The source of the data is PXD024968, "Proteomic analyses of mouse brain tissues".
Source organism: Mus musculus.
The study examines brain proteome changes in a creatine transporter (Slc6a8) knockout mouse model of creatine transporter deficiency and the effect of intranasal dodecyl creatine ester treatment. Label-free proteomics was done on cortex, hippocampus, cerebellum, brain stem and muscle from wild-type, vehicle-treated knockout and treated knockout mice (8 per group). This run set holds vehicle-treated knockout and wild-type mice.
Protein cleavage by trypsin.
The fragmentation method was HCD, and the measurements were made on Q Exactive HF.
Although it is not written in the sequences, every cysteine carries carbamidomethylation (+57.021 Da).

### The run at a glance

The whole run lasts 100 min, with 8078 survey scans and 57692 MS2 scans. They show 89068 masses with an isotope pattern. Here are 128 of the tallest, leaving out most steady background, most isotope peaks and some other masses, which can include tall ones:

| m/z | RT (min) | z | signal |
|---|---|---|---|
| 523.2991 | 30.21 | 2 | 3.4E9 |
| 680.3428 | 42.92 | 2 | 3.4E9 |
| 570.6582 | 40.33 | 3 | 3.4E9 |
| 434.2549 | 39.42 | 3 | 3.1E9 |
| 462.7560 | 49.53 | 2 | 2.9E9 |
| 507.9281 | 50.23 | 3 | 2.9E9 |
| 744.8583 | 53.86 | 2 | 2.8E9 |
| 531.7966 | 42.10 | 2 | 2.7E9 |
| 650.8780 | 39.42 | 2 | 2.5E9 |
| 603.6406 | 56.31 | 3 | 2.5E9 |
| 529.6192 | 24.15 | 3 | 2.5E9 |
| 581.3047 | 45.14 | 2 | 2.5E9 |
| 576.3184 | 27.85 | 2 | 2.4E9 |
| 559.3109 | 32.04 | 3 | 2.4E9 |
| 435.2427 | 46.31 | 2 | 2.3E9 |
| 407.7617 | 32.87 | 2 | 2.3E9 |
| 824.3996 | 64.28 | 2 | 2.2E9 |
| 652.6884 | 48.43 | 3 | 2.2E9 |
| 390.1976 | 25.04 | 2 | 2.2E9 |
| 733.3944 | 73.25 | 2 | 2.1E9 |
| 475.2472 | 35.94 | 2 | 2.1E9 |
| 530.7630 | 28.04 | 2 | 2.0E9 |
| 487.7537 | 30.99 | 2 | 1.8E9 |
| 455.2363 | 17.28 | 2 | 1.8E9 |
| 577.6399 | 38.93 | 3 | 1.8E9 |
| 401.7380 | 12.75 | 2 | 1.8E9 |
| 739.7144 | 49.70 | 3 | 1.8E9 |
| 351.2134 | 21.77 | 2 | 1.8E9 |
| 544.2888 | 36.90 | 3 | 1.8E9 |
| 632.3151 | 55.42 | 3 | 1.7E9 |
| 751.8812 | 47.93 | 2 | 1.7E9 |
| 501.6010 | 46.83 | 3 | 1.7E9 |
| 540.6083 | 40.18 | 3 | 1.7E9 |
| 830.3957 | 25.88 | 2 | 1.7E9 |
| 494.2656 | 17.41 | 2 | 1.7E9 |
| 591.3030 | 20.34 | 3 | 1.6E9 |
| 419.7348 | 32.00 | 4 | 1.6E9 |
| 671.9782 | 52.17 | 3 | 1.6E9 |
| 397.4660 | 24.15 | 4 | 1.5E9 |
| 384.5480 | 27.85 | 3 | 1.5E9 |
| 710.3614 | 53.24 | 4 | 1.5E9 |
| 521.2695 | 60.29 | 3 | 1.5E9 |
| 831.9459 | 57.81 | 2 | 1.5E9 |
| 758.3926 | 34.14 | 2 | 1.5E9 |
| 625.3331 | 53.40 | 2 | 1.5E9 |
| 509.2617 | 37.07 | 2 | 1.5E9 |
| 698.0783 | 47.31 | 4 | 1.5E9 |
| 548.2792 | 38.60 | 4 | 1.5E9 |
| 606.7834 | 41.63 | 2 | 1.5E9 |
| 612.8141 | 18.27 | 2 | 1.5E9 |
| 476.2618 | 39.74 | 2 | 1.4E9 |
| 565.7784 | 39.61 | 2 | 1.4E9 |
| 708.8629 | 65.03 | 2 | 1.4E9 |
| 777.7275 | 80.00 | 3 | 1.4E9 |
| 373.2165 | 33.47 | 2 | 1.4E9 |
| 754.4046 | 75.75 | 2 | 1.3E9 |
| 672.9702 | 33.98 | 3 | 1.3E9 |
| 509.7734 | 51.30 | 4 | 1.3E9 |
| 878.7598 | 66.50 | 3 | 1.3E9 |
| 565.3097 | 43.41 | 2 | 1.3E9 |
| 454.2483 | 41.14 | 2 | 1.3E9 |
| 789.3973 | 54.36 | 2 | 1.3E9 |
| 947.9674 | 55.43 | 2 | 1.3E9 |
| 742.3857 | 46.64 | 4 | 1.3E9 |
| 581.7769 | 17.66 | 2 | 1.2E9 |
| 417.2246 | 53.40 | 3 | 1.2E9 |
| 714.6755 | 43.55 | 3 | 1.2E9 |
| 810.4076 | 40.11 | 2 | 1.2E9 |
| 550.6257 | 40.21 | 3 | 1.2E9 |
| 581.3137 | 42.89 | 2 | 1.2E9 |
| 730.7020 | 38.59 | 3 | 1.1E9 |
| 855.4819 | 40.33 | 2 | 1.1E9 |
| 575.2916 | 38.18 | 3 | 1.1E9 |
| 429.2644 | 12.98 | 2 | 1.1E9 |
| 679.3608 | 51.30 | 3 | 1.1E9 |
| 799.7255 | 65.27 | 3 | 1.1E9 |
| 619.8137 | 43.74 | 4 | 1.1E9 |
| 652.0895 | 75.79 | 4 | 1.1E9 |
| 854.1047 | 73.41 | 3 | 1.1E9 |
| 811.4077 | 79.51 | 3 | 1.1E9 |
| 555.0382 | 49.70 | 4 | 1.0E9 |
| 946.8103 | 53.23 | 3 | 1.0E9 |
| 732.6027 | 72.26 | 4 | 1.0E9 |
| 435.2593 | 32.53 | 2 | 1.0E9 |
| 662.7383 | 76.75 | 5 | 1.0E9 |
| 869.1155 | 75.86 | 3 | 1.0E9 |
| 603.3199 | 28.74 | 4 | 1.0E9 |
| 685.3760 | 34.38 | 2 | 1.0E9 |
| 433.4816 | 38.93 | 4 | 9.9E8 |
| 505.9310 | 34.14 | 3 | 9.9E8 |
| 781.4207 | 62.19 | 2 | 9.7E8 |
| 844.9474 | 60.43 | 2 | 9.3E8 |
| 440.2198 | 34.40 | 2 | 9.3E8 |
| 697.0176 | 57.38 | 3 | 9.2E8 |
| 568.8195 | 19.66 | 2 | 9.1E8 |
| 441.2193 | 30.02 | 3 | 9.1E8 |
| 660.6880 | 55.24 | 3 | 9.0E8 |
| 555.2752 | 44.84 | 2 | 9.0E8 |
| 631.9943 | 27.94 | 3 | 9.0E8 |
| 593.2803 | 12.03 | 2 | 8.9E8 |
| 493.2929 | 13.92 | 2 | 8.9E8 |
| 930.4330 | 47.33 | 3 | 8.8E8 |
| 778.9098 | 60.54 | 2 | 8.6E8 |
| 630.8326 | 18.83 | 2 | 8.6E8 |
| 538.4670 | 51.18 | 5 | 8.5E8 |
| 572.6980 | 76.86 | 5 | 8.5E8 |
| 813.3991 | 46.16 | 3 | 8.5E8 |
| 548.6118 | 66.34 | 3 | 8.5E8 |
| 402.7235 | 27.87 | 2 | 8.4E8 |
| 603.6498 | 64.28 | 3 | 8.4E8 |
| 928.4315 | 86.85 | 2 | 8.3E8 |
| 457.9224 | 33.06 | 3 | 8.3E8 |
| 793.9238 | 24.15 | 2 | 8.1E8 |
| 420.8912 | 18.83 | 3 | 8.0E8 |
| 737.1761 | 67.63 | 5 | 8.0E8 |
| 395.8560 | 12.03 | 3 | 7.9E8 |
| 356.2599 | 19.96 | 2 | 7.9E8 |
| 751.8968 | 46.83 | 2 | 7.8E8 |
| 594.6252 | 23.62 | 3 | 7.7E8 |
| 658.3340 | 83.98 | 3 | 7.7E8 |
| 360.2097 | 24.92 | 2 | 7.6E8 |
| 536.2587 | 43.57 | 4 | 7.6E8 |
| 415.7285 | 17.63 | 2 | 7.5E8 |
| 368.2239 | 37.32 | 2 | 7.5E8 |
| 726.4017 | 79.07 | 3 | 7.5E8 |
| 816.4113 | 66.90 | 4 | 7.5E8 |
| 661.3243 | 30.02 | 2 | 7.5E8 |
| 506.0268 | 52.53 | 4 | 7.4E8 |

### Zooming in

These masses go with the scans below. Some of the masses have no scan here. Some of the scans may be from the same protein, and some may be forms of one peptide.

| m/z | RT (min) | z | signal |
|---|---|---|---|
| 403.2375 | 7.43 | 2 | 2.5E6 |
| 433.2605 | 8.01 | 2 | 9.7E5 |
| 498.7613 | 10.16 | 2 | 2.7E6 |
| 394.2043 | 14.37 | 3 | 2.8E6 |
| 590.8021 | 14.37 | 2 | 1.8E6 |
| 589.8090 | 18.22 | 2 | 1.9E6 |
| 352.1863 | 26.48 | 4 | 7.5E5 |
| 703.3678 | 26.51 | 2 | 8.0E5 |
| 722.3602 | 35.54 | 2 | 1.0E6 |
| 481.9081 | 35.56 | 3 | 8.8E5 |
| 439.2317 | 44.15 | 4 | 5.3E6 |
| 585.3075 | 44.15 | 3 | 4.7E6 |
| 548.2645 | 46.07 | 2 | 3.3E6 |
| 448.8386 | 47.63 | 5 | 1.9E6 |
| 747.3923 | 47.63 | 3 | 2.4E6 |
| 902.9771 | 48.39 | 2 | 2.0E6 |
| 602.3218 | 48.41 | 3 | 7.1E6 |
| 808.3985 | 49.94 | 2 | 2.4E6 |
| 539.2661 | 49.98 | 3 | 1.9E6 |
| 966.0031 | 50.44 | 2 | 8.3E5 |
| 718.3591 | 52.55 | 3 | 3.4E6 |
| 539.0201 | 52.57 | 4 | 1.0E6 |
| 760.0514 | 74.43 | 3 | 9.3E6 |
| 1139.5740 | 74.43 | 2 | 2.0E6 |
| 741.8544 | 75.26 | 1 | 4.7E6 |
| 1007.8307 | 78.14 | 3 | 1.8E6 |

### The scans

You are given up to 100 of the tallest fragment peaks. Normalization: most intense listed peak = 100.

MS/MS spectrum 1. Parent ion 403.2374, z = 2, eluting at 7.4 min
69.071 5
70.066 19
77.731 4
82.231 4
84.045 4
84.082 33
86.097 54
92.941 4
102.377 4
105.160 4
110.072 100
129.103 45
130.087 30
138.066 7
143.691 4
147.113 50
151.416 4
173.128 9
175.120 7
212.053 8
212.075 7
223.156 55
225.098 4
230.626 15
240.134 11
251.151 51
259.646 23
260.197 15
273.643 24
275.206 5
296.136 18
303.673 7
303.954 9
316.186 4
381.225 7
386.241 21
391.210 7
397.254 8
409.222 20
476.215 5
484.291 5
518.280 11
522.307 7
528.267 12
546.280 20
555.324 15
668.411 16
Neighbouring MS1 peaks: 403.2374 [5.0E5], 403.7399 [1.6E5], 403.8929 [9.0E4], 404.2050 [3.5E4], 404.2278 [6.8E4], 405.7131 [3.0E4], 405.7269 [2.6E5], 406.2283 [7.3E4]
Potential peptides:
* HLASHIK (prob. 99%)
From: Nebulin (Neb, A0A571BF58)
Ion assignments:
110.072	immonium H
223.156	a(2)
86.097	immonium L/I
251.151	b(2)
147.113	y(1)
129.103	y(1)-H2O
84.082	immonium K-NH3
130.087	y(1)-NH3
273.643	b(5)^2
546.280	b(5)
409.222	b(4)
296.136	internal ASH
668.411	y(6)
260.197	y(2)
555.324	y(5)
528.267	b(5)-H2O
397.254	y(3)
391.210	b(4)-H2O
381.225	a(4)
484.291	y(4)
225.098	internal SH

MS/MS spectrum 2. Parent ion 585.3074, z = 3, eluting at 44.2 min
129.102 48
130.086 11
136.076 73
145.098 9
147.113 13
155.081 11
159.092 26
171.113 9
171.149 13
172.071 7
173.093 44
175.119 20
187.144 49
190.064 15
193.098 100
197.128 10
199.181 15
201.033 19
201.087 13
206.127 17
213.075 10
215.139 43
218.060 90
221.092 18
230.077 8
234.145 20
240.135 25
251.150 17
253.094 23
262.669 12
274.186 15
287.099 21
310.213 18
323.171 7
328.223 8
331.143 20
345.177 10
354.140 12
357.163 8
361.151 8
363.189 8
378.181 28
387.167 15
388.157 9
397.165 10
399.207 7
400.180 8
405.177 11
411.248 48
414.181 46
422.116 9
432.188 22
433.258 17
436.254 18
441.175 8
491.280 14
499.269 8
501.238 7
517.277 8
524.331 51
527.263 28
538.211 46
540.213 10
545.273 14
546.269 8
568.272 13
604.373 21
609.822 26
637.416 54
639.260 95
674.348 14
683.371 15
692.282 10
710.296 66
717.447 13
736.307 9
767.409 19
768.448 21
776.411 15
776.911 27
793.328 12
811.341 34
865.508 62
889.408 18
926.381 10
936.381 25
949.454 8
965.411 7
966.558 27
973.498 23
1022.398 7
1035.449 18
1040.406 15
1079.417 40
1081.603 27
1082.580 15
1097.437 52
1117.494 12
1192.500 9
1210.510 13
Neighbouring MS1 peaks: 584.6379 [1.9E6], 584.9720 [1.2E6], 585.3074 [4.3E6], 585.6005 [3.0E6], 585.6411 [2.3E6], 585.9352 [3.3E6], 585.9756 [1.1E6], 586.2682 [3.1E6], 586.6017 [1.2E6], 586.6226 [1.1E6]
Potential peptides:
* GYTTIHDTPMLLHVR (prob. 99%)
From: Nebulin (Neb, A0A571BF58)
Ion assignments:
193.098	a(2)
136.076	immonium Y
865.508	y(7)
637.416	y(5)
524.331	y(4)
411.248	y(3)
966.558	y(8)
609.822	y(10)^2
768.448	y(6)
175.119	y(1)
767.409	y(13)^2
221.092	b(2)
889.408	b(8)
206.127	y(3)^2
433.258	y(7)^2
274.186	y(2)
262.669	y(4)^2
1117.494	b(10)
354.140	internal HDT
405.177	b(4)-H2O
Probably mixed in: GCITIIGGGDTATCCAK (3+), giving y(1) 147.113, b(2) 218.060, b(3) 331.143, y(3) 378.181, b(4) 432.188, y(4) 538.211, b(5) 545.273, y(5) 639.260, y(6) 710.296, y(7) 811.341, y(11) 1097.437

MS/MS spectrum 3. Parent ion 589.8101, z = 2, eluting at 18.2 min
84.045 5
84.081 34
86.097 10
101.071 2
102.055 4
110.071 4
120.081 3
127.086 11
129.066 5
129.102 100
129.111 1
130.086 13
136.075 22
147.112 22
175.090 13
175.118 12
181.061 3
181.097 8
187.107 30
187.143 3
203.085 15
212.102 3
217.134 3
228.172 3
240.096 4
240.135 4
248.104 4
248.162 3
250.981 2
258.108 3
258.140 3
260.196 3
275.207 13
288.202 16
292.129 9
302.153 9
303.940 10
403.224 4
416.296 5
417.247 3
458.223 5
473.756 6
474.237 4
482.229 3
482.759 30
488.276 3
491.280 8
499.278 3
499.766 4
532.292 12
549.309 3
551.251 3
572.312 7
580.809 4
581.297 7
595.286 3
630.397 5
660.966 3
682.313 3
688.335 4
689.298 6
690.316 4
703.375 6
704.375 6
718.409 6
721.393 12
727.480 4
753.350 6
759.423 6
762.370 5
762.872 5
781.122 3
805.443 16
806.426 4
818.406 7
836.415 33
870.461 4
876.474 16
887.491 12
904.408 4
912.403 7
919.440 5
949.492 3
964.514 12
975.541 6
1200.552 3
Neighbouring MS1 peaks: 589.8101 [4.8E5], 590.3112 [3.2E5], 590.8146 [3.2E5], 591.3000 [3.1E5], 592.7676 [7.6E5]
Potential peptides:
* DVKDMVSEKK (prob. 99%)
From: Nebulin (Neb, A0A571BF58)
Ion assignments:
129.102	y(1)-H2O
84.081	immonium K-NH3
836.415	y(7)
482.759	y(8)^2
187.107	a(2)
147.112	y(1)
275.207	y(2)
130.086	y(1)-NH3
532.292	y(9)^2
721.393	y(6)
964.514	y(8)
491.280	y(4)
581.297	precursor-NH3^2
818.406	y(7)-H2O
703.375	y(6)-H2O
473.756	y(8)-H2O^2
84.045	immonium E-H2O
458.223	b(4)
904.408	b(8)
102.055	immonium E
688.335	b(6)
474.237	internal VKDM
580.809	precursor-H2O^2

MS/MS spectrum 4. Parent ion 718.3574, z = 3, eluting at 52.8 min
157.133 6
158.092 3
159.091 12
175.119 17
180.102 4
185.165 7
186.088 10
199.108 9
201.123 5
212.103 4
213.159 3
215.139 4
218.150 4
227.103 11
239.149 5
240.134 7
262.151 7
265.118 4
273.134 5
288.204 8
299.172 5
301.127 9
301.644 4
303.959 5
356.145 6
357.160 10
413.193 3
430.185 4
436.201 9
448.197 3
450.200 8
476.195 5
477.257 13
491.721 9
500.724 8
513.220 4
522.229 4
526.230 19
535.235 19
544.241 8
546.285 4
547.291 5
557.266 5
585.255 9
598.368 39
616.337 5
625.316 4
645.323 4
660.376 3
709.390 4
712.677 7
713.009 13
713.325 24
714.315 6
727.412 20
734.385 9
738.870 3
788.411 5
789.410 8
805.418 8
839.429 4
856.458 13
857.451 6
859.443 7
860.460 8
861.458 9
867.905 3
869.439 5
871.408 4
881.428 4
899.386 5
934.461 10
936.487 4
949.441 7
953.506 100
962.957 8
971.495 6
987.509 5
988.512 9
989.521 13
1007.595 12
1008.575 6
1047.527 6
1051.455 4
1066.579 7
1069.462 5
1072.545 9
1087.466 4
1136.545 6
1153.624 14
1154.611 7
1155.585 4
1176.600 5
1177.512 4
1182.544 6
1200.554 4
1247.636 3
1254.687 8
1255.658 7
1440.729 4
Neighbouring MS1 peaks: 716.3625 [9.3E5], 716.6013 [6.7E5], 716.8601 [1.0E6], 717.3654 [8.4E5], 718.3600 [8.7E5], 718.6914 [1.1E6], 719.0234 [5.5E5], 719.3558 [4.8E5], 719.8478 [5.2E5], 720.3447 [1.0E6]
Potential peptides:
* HYFHQWTSLPEEPNVIR (prob. 99%)
From: Nebulin (Neb, A0A571BF58)
Ion assignments:
953.506	y(8)
598.368	y(5)
713.325	b(5)
727.412	y(6)
535.235	b(8)-H2O^2
175.119	y(1)
1153.624	y(10)
477.257	y(8)^2
713.009	precursor-NH3^3 13C
856.458	y(7)
159.091	immonium W
227.103	internal PE
357.160	b(5)^2
585.255	b(4)
301.127	b(2)
199.108	internal PE-CO
491.721	b(7)-H2O^2
450.200	b(6)^2
500.724	b(7)^2
1254.687	y(11)
288.204	y(2)
544.241	b(8)^2
712.677	precursor-NH3^3
185.165	internal VI-CO
1066.579	y(9)
356.145	internal PEE
1182.544	b(9)-H2O
273.134	a(2)
1069.462	b(8)-H2O
201.123	internal SL
899.386	b(6)
557.266	a(4)
212.103	internal PN
1200.554	b(9)
1087.466	b(8)
1440.729	y(12)
709.390	y(6)-H2O
839.429	y(7)-NH3
430.185	b(3)-H2O
936.487	y(8)-NH3
413.193	internal FHQ
448.197	b(3)
158.092	y(1)-NH3
213.159	internal VI
Probably mixed in: ANLM[Oxidation]QAEIEELR (2+), giving b(2) 186.088, b(3) 299.172, y(4) 546.285, y(6) 788.411, y(8) 987.509, y(10) 1247.636

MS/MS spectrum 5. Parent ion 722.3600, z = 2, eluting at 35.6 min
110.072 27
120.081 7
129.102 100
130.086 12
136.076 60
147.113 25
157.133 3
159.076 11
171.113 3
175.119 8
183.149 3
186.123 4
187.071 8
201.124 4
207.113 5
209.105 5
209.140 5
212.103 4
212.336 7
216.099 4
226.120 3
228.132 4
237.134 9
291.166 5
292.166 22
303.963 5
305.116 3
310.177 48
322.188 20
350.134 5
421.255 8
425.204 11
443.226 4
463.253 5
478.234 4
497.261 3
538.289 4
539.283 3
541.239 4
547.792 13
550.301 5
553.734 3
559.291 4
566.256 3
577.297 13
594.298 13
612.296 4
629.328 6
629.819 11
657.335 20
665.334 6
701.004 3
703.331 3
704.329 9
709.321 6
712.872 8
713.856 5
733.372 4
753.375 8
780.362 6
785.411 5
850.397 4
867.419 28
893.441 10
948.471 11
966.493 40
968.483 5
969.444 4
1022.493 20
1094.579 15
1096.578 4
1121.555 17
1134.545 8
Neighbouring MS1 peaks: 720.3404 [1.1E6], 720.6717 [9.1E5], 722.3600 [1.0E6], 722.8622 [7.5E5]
Potential peptides:
* DAYKVNTNLDYK (prob. 99%)
From: Nebulin (Neb, A0A571BF58)
Ion assignments:
129.102	y(1)-H2O
136.076	immonium Y
310.177	y(2)
966.493	y(8)
867.419	y(7)
147.113	y(1)
292.166	y(2)-H2O
1094.579	y(9)
547.792	y(9)^2
577.297	b(5)
130.086	y(1)-NH3
948.471	y(8)-H2O
425.204	y(3)
159.076	a(2)
1134.545	b(10)
753.375	y(6)
187.071	b(2)
629.328	y(10)^2
350.134	b(3)
713.856	precursor-NH3^2
216.099	internal NT
478.234	b(4)
443.226	internal NTNL
559.291	b(5)-H2O
850.397	y(7)-NH3
228.132	internal NL
538.289	y(4)
539.283	y(9)-NH3^2

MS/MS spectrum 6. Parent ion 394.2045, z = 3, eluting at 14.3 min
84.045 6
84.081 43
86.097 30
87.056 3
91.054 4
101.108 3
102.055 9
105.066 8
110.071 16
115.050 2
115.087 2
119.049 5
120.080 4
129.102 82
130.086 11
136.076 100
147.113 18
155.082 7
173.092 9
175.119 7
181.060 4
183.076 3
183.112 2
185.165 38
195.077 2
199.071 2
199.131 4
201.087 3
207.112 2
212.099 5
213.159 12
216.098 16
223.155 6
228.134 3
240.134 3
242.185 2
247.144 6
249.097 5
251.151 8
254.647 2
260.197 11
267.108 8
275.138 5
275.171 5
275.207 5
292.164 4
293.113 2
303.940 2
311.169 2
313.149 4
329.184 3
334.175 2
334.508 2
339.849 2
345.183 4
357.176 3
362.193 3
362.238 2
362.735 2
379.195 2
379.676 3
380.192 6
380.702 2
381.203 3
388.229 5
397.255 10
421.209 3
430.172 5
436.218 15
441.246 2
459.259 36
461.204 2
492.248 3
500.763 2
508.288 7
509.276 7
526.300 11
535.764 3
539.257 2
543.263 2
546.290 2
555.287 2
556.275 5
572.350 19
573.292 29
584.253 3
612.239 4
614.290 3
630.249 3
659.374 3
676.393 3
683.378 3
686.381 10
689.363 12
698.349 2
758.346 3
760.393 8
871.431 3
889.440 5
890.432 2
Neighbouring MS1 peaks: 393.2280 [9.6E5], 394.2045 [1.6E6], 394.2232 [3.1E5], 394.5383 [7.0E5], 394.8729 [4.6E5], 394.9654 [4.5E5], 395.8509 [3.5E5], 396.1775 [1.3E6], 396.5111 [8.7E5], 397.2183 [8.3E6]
Potential peptides:
* YKEAYEHIK (prob. 99%)
From: Nebulin (Neb, A0A571BF58)
Ion assignments:
136.076	immonium Y
129.102	y(1)-H2O
84.081	immonium K-NH3
86.097	immonium L/I
147.113	y(1)
110.071	immonium H
436.218	y(7)-H2O^2
689.363	y(5)
526.300	y(4)
260.197	y(2)
130.086	y(1)-NH3
397.255	y(3)
102.055	immonium E
760.393	y(6)
508.288	y(4)-H2O
509.276	y(8)^2
84.045	immonium E-H2O
380.192	internal EHI
889.440	y(7)
275.138	b(2)-NH3
430.172	internal YEH
345.183	y(5)^2
199.131	y(3)^2
292.164	b(2)
871.431	y(7)-H2O
101.108	immonium K
329.184	internal KEA
421.209	b(3)
492.248	b(4)
500.763	y(8)-NH3^2
242.185	y(2)-H2O
380.702	y(6)^2
339.849	y(8)^3
311.169	internal KEA-H2O
461.204	b(7)^2
254.647	y(4)-H2O^2

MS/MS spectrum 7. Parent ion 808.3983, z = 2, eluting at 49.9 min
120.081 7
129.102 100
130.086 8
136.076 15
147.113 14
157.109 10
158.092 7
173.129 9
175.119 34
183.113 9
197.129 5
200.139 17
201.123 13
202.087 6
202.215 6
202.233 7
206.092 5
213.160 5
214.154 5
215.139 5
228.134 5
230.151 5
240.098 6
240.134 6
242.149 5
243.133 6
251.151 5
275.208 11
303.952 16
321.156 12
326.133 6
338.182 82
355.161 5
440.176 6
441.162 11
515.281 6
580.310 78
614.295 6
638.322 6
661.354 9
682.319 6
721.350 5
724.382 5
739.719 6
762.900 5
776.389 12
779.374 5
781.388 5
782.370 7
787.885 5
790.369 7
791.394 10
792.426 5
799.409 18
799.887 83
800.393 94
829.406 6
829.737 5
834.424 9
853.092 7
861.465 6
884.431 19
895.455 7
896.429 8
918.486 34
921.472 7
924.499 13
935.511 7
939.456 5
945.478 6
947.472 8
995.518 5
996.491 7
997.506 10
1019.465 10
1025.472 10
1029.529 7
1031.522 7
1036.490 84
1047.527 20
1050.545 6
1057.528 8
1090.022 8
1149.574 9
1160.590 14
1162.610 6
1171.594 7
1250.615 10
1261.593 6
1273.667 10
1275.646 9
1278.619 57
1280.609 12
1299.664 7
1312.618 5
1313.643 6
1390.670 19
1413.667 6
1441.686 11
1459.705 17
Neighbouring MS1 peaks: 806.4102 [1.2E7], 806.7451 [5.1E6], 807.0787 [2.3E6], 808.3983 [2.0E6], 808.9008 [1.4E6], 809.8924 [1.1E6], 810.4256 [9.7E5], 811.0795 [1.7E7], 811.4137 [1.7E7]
Potential peptides:
* RCQYILSDLEYR (prob. 99%)
From: Nebulin (Neb, A0A571BF58)
Ion assignments:
800.393	precursor-NH3^2 13C
1036.490	b(8)
799.887	precursor-NH3^2
338.182	y(2)
580.310	y(4)
1278.619	b(10)
175.119	y(1)
1459.705	y(11)
136.076	immonium Y
201.123	internal LS
321.156	y(2)-NH3
1441.686	b(11)
1250.615	a(10)
157.109	y(1)-H2O
1019.465	b(8)-NH3
183.113	internal LS-H2O
834.424	b(6)
1149.574	b(9)
173.129	internal LS-CO
782.370	y(6)
158.092	y(1)-NH3
921.472	b(7)
1171.594	y(9)
895.455	y(7)
1299.664	y(10)
1261.593	b(10)-NH3
243.133	internal LE
721.350	b(5)
215.139	internal LE-CO

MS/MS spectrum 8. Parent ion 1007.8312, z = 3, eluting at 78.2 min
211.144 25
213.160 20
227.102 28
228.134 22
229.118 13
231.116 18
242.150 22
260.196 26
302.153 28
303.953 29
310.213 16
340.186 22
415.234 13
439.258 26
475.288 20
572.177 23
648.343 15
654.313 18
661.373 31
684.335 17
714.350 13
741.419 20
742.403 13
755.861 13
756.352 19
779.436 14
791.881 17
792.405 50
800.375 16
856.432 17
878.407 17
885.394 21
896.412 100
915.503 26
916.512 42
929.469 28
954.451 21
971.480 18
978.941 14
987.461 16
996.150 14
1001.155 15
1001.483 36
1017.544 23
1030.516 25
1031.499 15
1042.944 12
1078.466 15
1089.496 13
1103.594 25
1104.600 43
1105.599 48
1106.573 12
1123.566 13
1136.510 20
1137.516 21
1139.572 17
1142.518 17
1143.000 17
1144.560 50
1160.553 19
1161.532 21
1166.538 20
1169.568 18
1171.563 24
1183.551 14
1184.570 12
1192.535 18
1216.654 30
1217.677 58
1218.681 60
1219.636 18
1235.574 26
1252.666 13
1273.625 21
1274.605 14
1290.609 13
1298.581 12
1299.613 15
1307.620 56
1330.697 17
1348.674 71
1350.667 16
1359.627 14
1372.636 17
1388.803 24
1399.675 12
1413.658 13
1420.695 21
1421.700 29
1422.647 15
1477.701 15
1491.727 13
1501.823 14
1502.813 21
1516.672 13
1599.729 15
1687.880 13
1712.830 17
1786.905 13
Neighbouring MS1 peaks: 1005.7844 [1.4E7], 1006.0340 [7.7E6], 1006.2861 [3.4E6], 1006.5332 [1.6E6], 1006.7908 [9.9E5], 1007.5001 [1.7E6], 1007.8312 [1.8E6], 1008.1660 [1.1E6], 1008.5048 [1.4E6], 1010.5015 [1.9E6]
Potential peptides:
* QGCNEILRPDMLTALYNTHMWSQIK isolated at M+2 (prob. 99%)
From: Nebulin (Neb, A0A571BF58)
Ion assignments:
1307.620	y(10)
792.405	y(6)
1144.560	y(9)
1001.483	precursor-NH3^3
661.373	y(5)
1421.700	y(11) 13C
929.469	y(7)
260.196	y(2)
1030.516	y(8)
1171.563	b(20)-NH3^2
572.177	b(5)-NH3
954.451	b(8)-NH3
1420.695	y(11)
475.288	y(4)
1166.538	b(10)-NH3
756.352	b(13)-NH3^2
654.313	y(10)^2
971.480	b(8)
791.881	b(14)-NH3^2
1712.830	b(15)
800.375	b(14)^2
1001.155	precursor-H2O^3
1183.551	b(10)
1687.880	y(14)-H2O
755.861	b(13)-H2O^2
1491.727	y(12)
1290.609	y(10)-NH3
714.350	b(12)^2

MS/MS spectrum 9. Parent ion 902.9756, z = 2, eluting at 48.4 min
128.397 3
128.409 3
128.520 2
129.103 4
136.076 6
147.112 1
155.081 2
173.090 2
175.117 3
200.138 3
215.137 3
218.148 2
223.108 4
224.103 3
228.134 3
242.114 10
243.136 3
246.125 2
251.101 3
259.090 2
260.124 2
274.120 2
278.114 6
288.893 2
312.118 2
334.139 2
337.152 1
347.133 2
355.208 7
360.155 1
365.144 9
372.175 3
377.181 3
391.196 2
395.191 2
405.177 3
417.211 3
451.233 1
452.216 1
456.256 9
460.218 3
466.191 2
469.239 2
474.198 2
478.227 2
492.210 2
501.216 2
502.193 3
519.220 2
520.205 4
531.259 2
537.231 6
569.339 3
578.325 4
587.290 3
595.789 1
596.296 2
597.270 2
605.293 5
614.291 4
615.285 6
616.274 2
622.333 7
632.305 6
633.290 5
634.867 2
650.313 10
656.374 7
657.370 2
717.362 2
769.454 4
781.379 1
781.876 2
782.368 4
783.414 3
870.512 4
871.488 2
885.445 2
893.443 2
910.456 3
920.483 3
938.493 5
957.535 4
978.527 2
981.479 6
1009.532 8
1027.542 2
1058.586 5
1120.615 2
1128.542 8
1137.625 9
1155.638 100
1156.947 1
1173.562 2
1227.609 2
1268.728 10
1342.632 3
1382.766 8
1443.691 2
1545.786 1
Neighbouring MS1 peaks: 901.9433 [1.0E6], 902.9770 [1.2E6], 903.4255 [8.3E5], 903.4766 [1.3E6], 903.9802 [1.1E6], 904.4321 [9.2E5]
Potential peptides:
* ATSYNLPTSTLSLTHAK (prob. 99%)
From: Nebulin (Neb, A0A571BF58)
Ion assignments:
1155.638	y(11)
650.313	b(6)
242.114	b(3)-H2O
1268.728	y(12)
1137.625	y(11)-H2O
456.256	y(4)
365.144	internal SYN
1382.766	y(13)
355.208	y(3)
656.374	y(6)
632.305	b(6)-H2O
278.114	internal YN
537.231	b(5)
136.076	immonium Y
1058.586	y(10)
633.290	b(6)-NH3
957.535	y(9)
870.512	y(8)
223.108	internal SY-CO
520.205	b(5)-NH3
578.325	y(11)^2
129.103	y(1)-H2O
769.454	y(7)
228.134	internal NL
200.138	y(2)-H2O
251.101	internal SY
405.177	b(4)-H2O
215.137	internal TL
569.339	y(5)
347.133	internal SYN-H2O
519.220	b(5)-H2O
478.227	internal SYNL
391.196	internal YNL
218.148	y(2)
173.090	b(2)
634.867	y(12)^2
260.124	b(3)
155.081	b(2)-H2O
466.191	internal TSYN
147.112	y(1)

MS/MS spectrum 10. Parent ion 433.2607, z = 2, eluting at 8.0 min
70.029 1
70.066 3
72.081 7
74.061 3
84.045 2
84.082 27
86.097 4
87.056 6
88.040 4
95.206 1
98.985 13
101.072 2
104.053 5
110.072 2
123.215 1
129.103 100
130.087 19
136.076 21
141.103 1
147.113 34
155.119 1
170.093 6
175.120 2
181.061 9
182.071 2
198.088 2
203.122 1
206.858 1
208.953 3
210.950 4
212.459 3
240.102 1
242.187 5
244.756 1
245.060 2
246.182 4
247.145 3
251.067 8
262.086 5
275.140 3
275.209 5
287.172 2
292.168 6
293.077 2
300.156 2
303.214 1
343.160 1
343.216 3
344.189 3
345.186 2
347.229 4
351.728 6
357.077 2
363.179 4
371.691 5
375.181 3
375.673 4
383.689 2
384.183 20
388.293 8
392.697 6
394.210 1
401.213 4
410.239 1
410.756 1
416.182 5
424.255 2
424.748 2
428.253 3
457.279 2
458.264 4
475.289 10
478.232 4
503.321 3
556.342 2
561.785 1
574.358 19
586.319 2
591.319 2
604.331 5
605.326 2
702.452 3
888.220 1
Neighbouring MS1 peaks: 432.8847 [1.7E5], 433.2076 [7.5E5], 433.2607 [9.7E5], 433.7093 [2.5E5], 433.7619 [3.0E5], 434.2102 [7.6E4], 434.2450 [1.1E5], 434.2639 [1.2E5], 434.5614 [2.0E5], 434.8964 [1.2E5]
Potential peptides:
* YKADLKK (prob. 99%)
From: Nebulin (Neb, A0A571BF58)
Ion assignments:
129.103	y(1)-H2O
147.113	y(1)
84.082	immonium K-NH3
136.076	immonium Y
130.087	y(1)-NH3
574.358	y(5)
388.293	y(3)
292.168	b(2)
351.728	y(6)^2
275.209	y(2)
86.097	immonium L/I
88.040	immonium D
478.232	b(4)
275.140	b(2)-NH3
702.452	y(6)
343.216	y(6)-NH3^2
428.253	internal KADL
503.321	y(4)
556.342	y(5)-H2O
424.748	precursor-NH3^2
424.255	precursor-H2O^2
591.319	b(5)
300.156	internal ADL

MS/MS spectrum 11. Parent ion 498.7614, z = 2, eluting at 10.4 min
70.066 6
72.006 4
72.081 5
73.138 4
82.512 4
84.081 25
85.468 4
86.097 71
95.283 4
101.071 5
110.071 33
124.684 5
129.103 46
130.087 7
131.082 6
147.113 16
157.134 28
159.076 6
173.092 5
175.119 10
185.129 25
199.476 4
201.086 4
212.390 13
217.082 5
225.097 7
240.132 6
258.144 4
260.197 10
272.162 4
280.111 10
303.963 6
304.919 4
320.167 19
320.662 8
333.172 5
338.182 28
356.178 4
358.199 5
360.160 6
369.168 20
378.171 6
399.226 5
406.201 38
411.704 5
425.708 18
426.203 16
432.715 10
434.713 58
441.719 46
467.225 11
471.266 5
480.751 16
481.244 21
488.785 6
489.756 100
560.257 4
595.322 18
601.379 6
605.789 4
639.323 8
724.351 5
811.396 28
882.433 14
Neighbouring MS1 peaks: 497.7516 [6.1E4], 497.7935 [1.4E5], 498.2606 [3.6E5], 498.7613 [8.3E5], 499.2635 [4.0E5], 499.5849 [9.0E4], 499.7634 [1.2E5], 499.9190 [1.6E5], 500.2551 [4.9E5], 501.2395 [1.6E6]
Potential peptides:
* IASEKEYR isolated at M+1 (prob. 99%)
From: Nebulin (Neb, A0A571BF58)
Ion assignments:
86.097	immonium L/I
441.719	y(7)^2
406.201	y(6)^2
811.396	y(6)
338.182	y(2)
157.134	a(2)
185.129	b(2)
84.081	immonium K-NH3
595.322	y(4)
882.433	y(7)
467.225	y(3)
175.119	y(1)
432.715	y(7)-H2O^2
159.076	internal AS
131.082	internal AS-CO
240.132	internal EK-H2O
217.082	internal SE
272.162	b(3)
258.144	internal EK

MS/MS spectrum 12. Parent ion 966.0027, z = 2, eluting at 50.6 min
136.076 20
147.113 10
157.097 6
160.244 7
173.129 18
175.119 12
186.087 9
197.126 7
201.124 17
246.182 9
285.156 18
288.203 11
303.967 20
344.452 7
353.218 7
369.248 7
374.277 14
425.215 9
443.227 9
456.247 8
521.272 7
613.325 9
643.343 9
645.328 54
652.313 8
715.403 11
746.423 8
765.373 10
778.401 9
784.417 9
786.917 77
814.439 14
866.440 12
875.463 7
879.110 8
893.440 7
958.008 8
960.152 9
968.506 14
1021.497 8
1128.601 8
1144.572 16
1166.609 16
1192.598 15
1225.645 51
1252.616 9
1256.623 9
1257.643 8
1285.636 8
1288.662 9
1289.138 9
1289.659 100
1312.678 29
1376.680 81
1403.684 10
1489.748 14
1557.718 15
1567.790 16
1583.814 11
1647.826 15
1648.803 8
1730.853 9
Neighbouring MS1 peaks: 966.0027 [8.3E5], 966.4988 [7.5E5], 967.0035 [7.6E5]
Potential peptides:
* SLYSSNIYKEAWDKVK (prob. 99%)
From: Nebulin (Neb, A0A571BF58)
Ion assignments:
136.076	immonium Y
173.129	a(2)
201.124	b(2)
1567.790	y(13)
1166.609	y(9)
1557.718	b(13)
374.277	y(3)
147.113	y(1)
765.373	b(7)
784.417	y(13)^2
1730.853	y(14)
246.182	y(2)
1256.623	b(11)
746.423	y(6)
875.463	y(7)

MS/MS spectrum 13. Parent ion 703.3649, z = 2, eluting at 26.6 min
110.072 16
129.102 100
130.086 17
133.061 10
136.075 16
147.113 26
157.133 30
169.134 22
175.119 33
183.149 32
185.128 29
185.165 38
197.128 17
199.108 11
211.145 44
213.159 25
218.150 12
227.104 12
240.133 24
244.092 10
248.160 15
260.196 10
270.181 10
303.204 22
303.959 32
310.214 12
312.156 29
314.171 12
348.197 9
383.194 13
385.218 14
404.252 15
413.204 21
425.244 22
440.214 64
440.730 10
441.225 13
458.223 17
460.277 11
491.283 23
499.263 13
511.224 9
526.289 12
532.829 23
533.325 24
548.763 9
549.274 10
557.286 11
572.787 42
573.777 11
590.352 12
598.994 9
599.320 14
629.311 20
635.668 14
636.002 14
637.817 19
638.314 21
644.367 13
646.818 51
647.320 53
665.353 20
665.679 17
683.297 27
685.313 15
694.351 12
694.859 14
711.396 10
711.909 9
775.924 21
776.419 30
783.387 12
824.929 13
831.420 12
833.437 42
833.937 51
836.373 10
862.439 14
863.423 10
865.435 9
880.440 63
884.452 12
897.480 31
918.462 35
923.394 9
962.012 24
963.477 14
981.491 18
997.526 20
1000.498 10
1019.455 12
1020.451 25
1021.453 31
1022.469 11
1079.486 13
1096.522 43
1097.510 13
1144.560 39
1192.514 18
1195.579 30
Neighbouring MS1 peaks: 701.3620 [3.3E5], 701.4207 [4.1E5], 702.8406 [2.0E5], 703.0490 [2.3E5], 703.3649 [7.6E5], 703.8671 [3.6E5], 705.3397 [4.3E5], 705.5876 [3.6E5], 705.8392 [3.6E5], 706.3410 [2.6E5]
Potential peptides:
* LPVDTPHFNHTK (prob. 99%)
From: Nebulin (Neb, A0A571BF58)
Ion assignments:
129.102	y(1)-H2O
880.440	y(7)
647.320	internal PVDTPH
646.818	y(11)^2
211.145	b(2)
1096.522	y(9)
183.149	a(2)
1195.579	y(10)
312.156	internal PVD
147.113	y(1)
425.244	b(4)
413.204	internal PVDT
638.314	y(11)-NH3^2
629.311	y(5)-NH3
637.817	y(11)-H2O^2
981.491	y(8)
130.086	y(1)-NH3
110.072	immonium H
248.160	y(2)
862.439	y(7)-H2O
694.859	precursor-NH3^2
963.477	y(8)-H2O
385.218	y(3)
499.263	y(4)
1079.486	y(9)-NH3
383.194	y(6)-H2O^2
694.351	precursor-H2O^2
526.289	b(5)
783.387	y(6)
310.214	b(3)
440.730	y(7)^2
863.423	y(7)-NH3
548.763	y(9)^2

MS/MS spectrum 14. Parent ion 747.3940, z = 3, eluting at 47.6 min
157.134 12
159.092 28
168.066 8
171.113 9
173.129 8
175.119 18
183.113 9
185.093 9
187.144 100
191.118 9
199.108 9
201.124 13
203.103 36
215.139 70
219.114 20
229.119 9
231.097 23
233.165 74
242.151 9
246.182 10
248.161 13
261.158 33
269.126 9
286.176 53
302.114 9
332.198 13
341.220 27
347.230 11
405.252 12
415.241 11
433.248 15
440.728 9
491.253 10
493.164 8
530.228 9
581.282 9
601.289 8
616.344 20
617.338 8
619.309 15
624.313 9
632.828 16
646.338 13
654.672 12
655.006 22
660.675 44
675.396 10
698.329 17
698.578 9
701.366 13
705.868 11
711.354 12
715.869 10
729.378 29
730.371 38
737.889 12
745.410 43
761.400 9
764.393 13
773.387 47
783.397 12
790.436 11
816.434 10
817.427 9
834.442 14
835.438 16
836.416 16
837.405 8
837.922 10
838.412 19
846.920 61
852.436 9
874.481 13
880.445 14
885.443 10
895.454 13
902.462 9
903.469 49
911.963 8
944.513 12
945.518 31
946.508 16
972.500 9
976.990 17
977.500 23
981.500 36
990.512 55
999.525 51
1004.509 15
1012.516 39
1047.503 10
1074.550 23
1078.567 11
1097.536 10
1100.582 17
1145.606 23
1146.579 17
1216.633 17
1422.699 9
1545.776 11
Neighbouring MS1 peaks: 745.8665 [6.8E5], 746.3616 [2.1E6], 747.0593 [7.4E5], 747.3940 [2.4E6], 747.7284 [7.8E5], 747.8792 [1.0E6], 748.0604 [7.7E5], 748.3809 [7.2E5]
Relative to scan 13, this peptide measures about 834.44 Da heavier. Recurring here: that scan's y(2), y(6), y(7), y(7)^2 and y(8).
Potential peptides:
* FLPTGYRLPVDTPHFNHTK (prob. 90%)
From: Nebulin (Neb, A0A571BF58)
Ion assignments:
233.165	a(2)
990.512	y(17)^2
660.675	y(17)^3
981.500	y(8)
261.158	b(2)
835.438	b(7)
880.445	y(7)
646.338	y(5)
248.161	y(2)
783.397	y(6)
491.253	y(8)^2
817.427	b(7)-H2O
440.728	y(7)^2

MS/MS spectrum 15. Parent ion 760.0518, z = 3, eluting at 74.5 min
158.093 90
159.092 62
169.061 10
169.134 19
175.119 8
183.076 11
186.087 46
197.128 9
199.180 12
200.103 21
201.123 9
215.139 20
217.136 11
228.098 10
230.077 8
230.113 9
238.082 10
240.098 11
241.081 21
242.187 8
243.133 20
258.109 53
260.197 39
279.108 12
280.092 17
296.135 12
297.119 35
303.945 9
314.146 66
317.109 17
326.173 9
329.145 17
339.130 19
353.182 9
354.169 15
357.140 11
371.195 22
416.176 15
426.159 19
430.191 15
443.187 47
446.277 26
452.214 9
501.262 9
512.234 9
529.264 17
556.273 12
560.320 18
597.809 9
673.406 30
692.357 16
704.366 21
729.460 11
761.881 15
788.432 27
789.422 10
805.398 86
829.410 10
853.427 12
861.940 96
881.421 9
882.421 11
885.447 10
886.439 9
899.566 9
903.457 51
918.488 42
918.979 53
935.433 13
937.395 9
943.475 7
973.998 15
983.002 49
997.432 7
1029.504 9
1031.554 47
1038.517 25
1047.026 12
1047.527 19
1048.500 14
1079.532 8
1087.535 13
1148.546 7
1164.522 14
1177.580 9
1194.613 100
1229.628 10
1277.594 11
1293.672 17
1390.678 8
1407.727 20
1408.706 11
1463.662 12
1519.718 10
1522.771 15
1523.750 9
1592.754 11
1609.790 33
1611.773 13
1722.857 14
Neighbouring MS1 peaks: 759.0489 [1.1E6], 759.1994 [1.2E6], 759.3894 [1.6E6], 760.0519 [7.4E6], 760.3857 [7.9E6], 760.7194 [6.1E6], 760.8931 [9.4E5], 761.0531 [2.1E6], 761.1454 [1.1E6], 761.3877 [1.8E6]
Potential peptides:
* NAQEILSDNVYKDDLNWLK (prob. 99%)
From: Nebulin (Neb, A0A571BF58)
Ion assignments:
1194.613	y(9)
861.940	y(14)^2
158.093	a(2)
805.398	y(13)^2
314.146	b(3)
159.092	immonium W
258.109	internal QE
903.457	y(7)
983.002	y(16)^2
1031.554	y(8)
443.187	b(4)
186.087	b(2)
918.488	y(15)^2
260.197	y(2)
297.119	b(3)-NH3
1609.790	y(13)
673.406	y(5)
788.432	y(6)
446.277	y(3)
1038.517	y(17)-NH3^2
371.195	internal QEI
200.103	internal AQ
704.366	y(11)^2
215.139	internal EI-CO
1407.727	y(11)
243.133	internal EI
1047.527	y(17)^2 13C
426.159	b(4)-NH3
560.320	y(4)
329.145	internal AQE
317.109	internal SDN
973.998	y(16)-H2O^2
416.176	internal SDNV
761.881	y(12)^2
430.191	internal LSDN
1722.857	y(14)
296.135	b(3)-H2O
853.427	y(14)-NH3^2
556.273	b(5)
1047.026	y(17)^2
240.098	internal QE-H2O
1592.754	y(13)-NH3
169.061	b(2)-NH3
885.447	y(7)-H2O
597.809	y(9)^2
230.113	internal QE-CO
201.123	internal LS
353.182	internal QEI-H2O
1177.580	y(9)-NH3
886.439	y(7)-NH3
230.077	internal DN
242.187	y(2)-H2O

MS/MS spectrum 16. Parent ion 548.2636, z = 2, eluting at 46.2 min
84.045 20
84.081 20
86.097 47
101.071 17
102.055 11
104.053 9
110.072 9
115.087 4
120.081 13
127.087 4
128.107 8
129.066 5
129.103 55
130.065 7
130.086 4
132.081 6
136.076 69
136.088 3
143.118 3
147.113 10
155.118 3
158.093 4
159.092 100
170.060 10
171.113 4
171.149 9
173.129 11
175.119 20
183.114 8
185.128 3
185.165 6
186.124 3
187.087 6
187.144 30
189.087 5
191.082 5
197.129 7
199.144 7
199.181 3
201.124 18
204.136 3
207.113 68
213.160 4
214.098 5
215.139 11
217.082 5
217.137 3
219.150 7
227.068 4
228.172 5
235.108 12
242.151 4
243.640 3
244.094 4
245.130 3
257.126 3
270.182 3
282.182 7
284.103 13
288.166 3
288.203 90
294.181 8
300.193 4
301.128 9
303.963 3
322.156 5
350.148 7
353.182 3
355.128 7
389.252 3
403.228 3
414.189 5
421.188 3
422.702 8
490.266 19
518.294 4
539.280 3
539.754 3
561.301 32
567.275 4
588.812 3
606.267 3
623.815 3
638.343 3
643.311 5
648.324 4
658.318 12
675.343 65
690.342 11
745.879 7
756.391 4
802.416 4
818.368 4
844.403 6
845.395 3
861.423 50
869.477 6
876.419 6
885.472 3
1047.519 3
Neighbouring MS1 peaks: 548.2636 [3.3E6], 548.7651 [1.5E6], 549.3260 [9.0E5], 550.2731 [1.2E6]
Potential peptides:
* AYWNASDLR (prob. 99%)
From: Nebulin (Neb, A0A571BF58)
Ion assignments:
159.092	immonium W
288.203	y(2)
136.076	immonium Y
207.113	a(2)
675.343	y(6)
861.423	y(7)
86.097	immonium L/I
561.301	y(5)
175.119	y(1)
490.266	y(4)
235.108	b(2)
658.318	y(6)-NH3
301.128	internal WN
422.702	y(7)-NH3^2
350.148	internal YW
844.403	y(7)-NH3
322.156	internal YW-CO
158.093	y(1)-NH3
403.228	y(3)
539.754	precursor-NH3^2
606.267	b(5)
421.188	b(3)
Probably mixed in: VTVVLGAQWGDEGKGK (3+), giving y(1) 147.113, b(2) 201.124, y(2) 204.136, b(3) 300.193, y(4) 389.252, y(5) 518.294, y(7) 690.342, y(8) 876.419

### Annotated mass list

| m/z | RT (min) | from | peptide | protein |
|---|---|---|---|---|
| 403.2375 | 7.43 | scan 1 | HLASHIK | Neb |
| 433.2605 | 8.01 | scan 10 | YKADLKK | Neb |
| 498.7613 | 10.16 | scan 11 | IASEKEYR isolated at M+1 | Neb |
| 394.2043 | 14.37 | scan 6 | YKEAYEHIK | Neb |
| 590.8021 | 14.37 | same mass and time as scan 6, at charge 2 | YKEAYEHIK | Neb |
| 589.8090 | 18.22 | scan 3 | DVKDMVSEKK | Neb |
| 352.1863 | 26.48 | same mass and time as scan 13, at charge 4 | LPVDTPHFNHTK | Neb |
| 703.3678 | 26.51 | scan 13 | LPVDTPHFNHTK | Neb |
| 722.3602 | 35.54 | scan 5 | DAYKVNTNLDYK | Neb |
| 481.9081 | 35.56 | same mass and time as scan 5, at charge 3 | DAYKVNTNLDYK | Neb |
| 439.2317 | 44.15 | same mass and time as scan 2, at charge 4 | GYTTIHDTPMLLHVR | Neb |
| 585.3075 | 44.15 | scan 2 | GYTTIHDTPMLLHVR | Neb |
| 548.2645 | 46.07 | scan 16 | AYWNASDLR | Neb |
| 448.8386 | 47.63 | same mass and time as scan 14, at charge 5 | FLPTGYRLPVDTPHFNHTK | Neb |
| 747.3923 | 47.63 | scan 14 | FLPTGYRLPVDTPHFNHTK | Neb |
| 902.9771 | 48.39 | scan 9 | ATSYNLPTSTLSLTHAK | Neb |
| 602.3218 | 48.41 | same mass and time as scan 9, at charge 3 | ATSYNLPTSTLSLTHAK | Neb |
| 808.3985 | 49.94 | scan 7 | RCQYILSDLEYR | Neb |
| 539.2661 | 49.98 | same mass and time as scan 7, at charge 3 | RCQYILSDLEYR | Neb |
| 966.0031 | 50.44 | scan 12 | SLYSSNIYKEAWDKVK | Neb |
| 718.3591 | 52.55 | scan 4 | HYFHQWTSLPEEPNVIR | Neb |
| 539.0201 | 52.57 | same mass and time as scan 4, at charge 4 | HYFHQWTSLPEEPNVIR | Neb |
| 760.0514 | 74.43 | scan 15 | NAQEILSDNVYKDDLNWLK | Neb |
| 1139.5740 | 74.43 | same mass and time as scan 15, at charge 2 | NAQEILSDNVYKDDLNWLK | Neb |
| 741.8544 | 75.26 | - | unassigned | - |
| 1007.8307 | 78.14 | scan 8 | QGCNEILRPDMLTALYNTHMWSQIK isolated at M+2 | Neb |

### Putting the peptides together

- Scans 1, 2, 3, 4, 5, 6, 7, 8, 9, 10, 11, 12, 13, 14, 15 and 16: 16 peptides of Nebulin (Neb, A0A571BF58). These scans cover residues 5282-5310, 5313-5331, 5421-5453, 5457-5463, 5680-5698, 5709-5717, 5945-5954, 5981-5989, 6175-6199, 6246-6260, 6296-6307, 6591-6597 and 6727-6734 of its 7523 residues.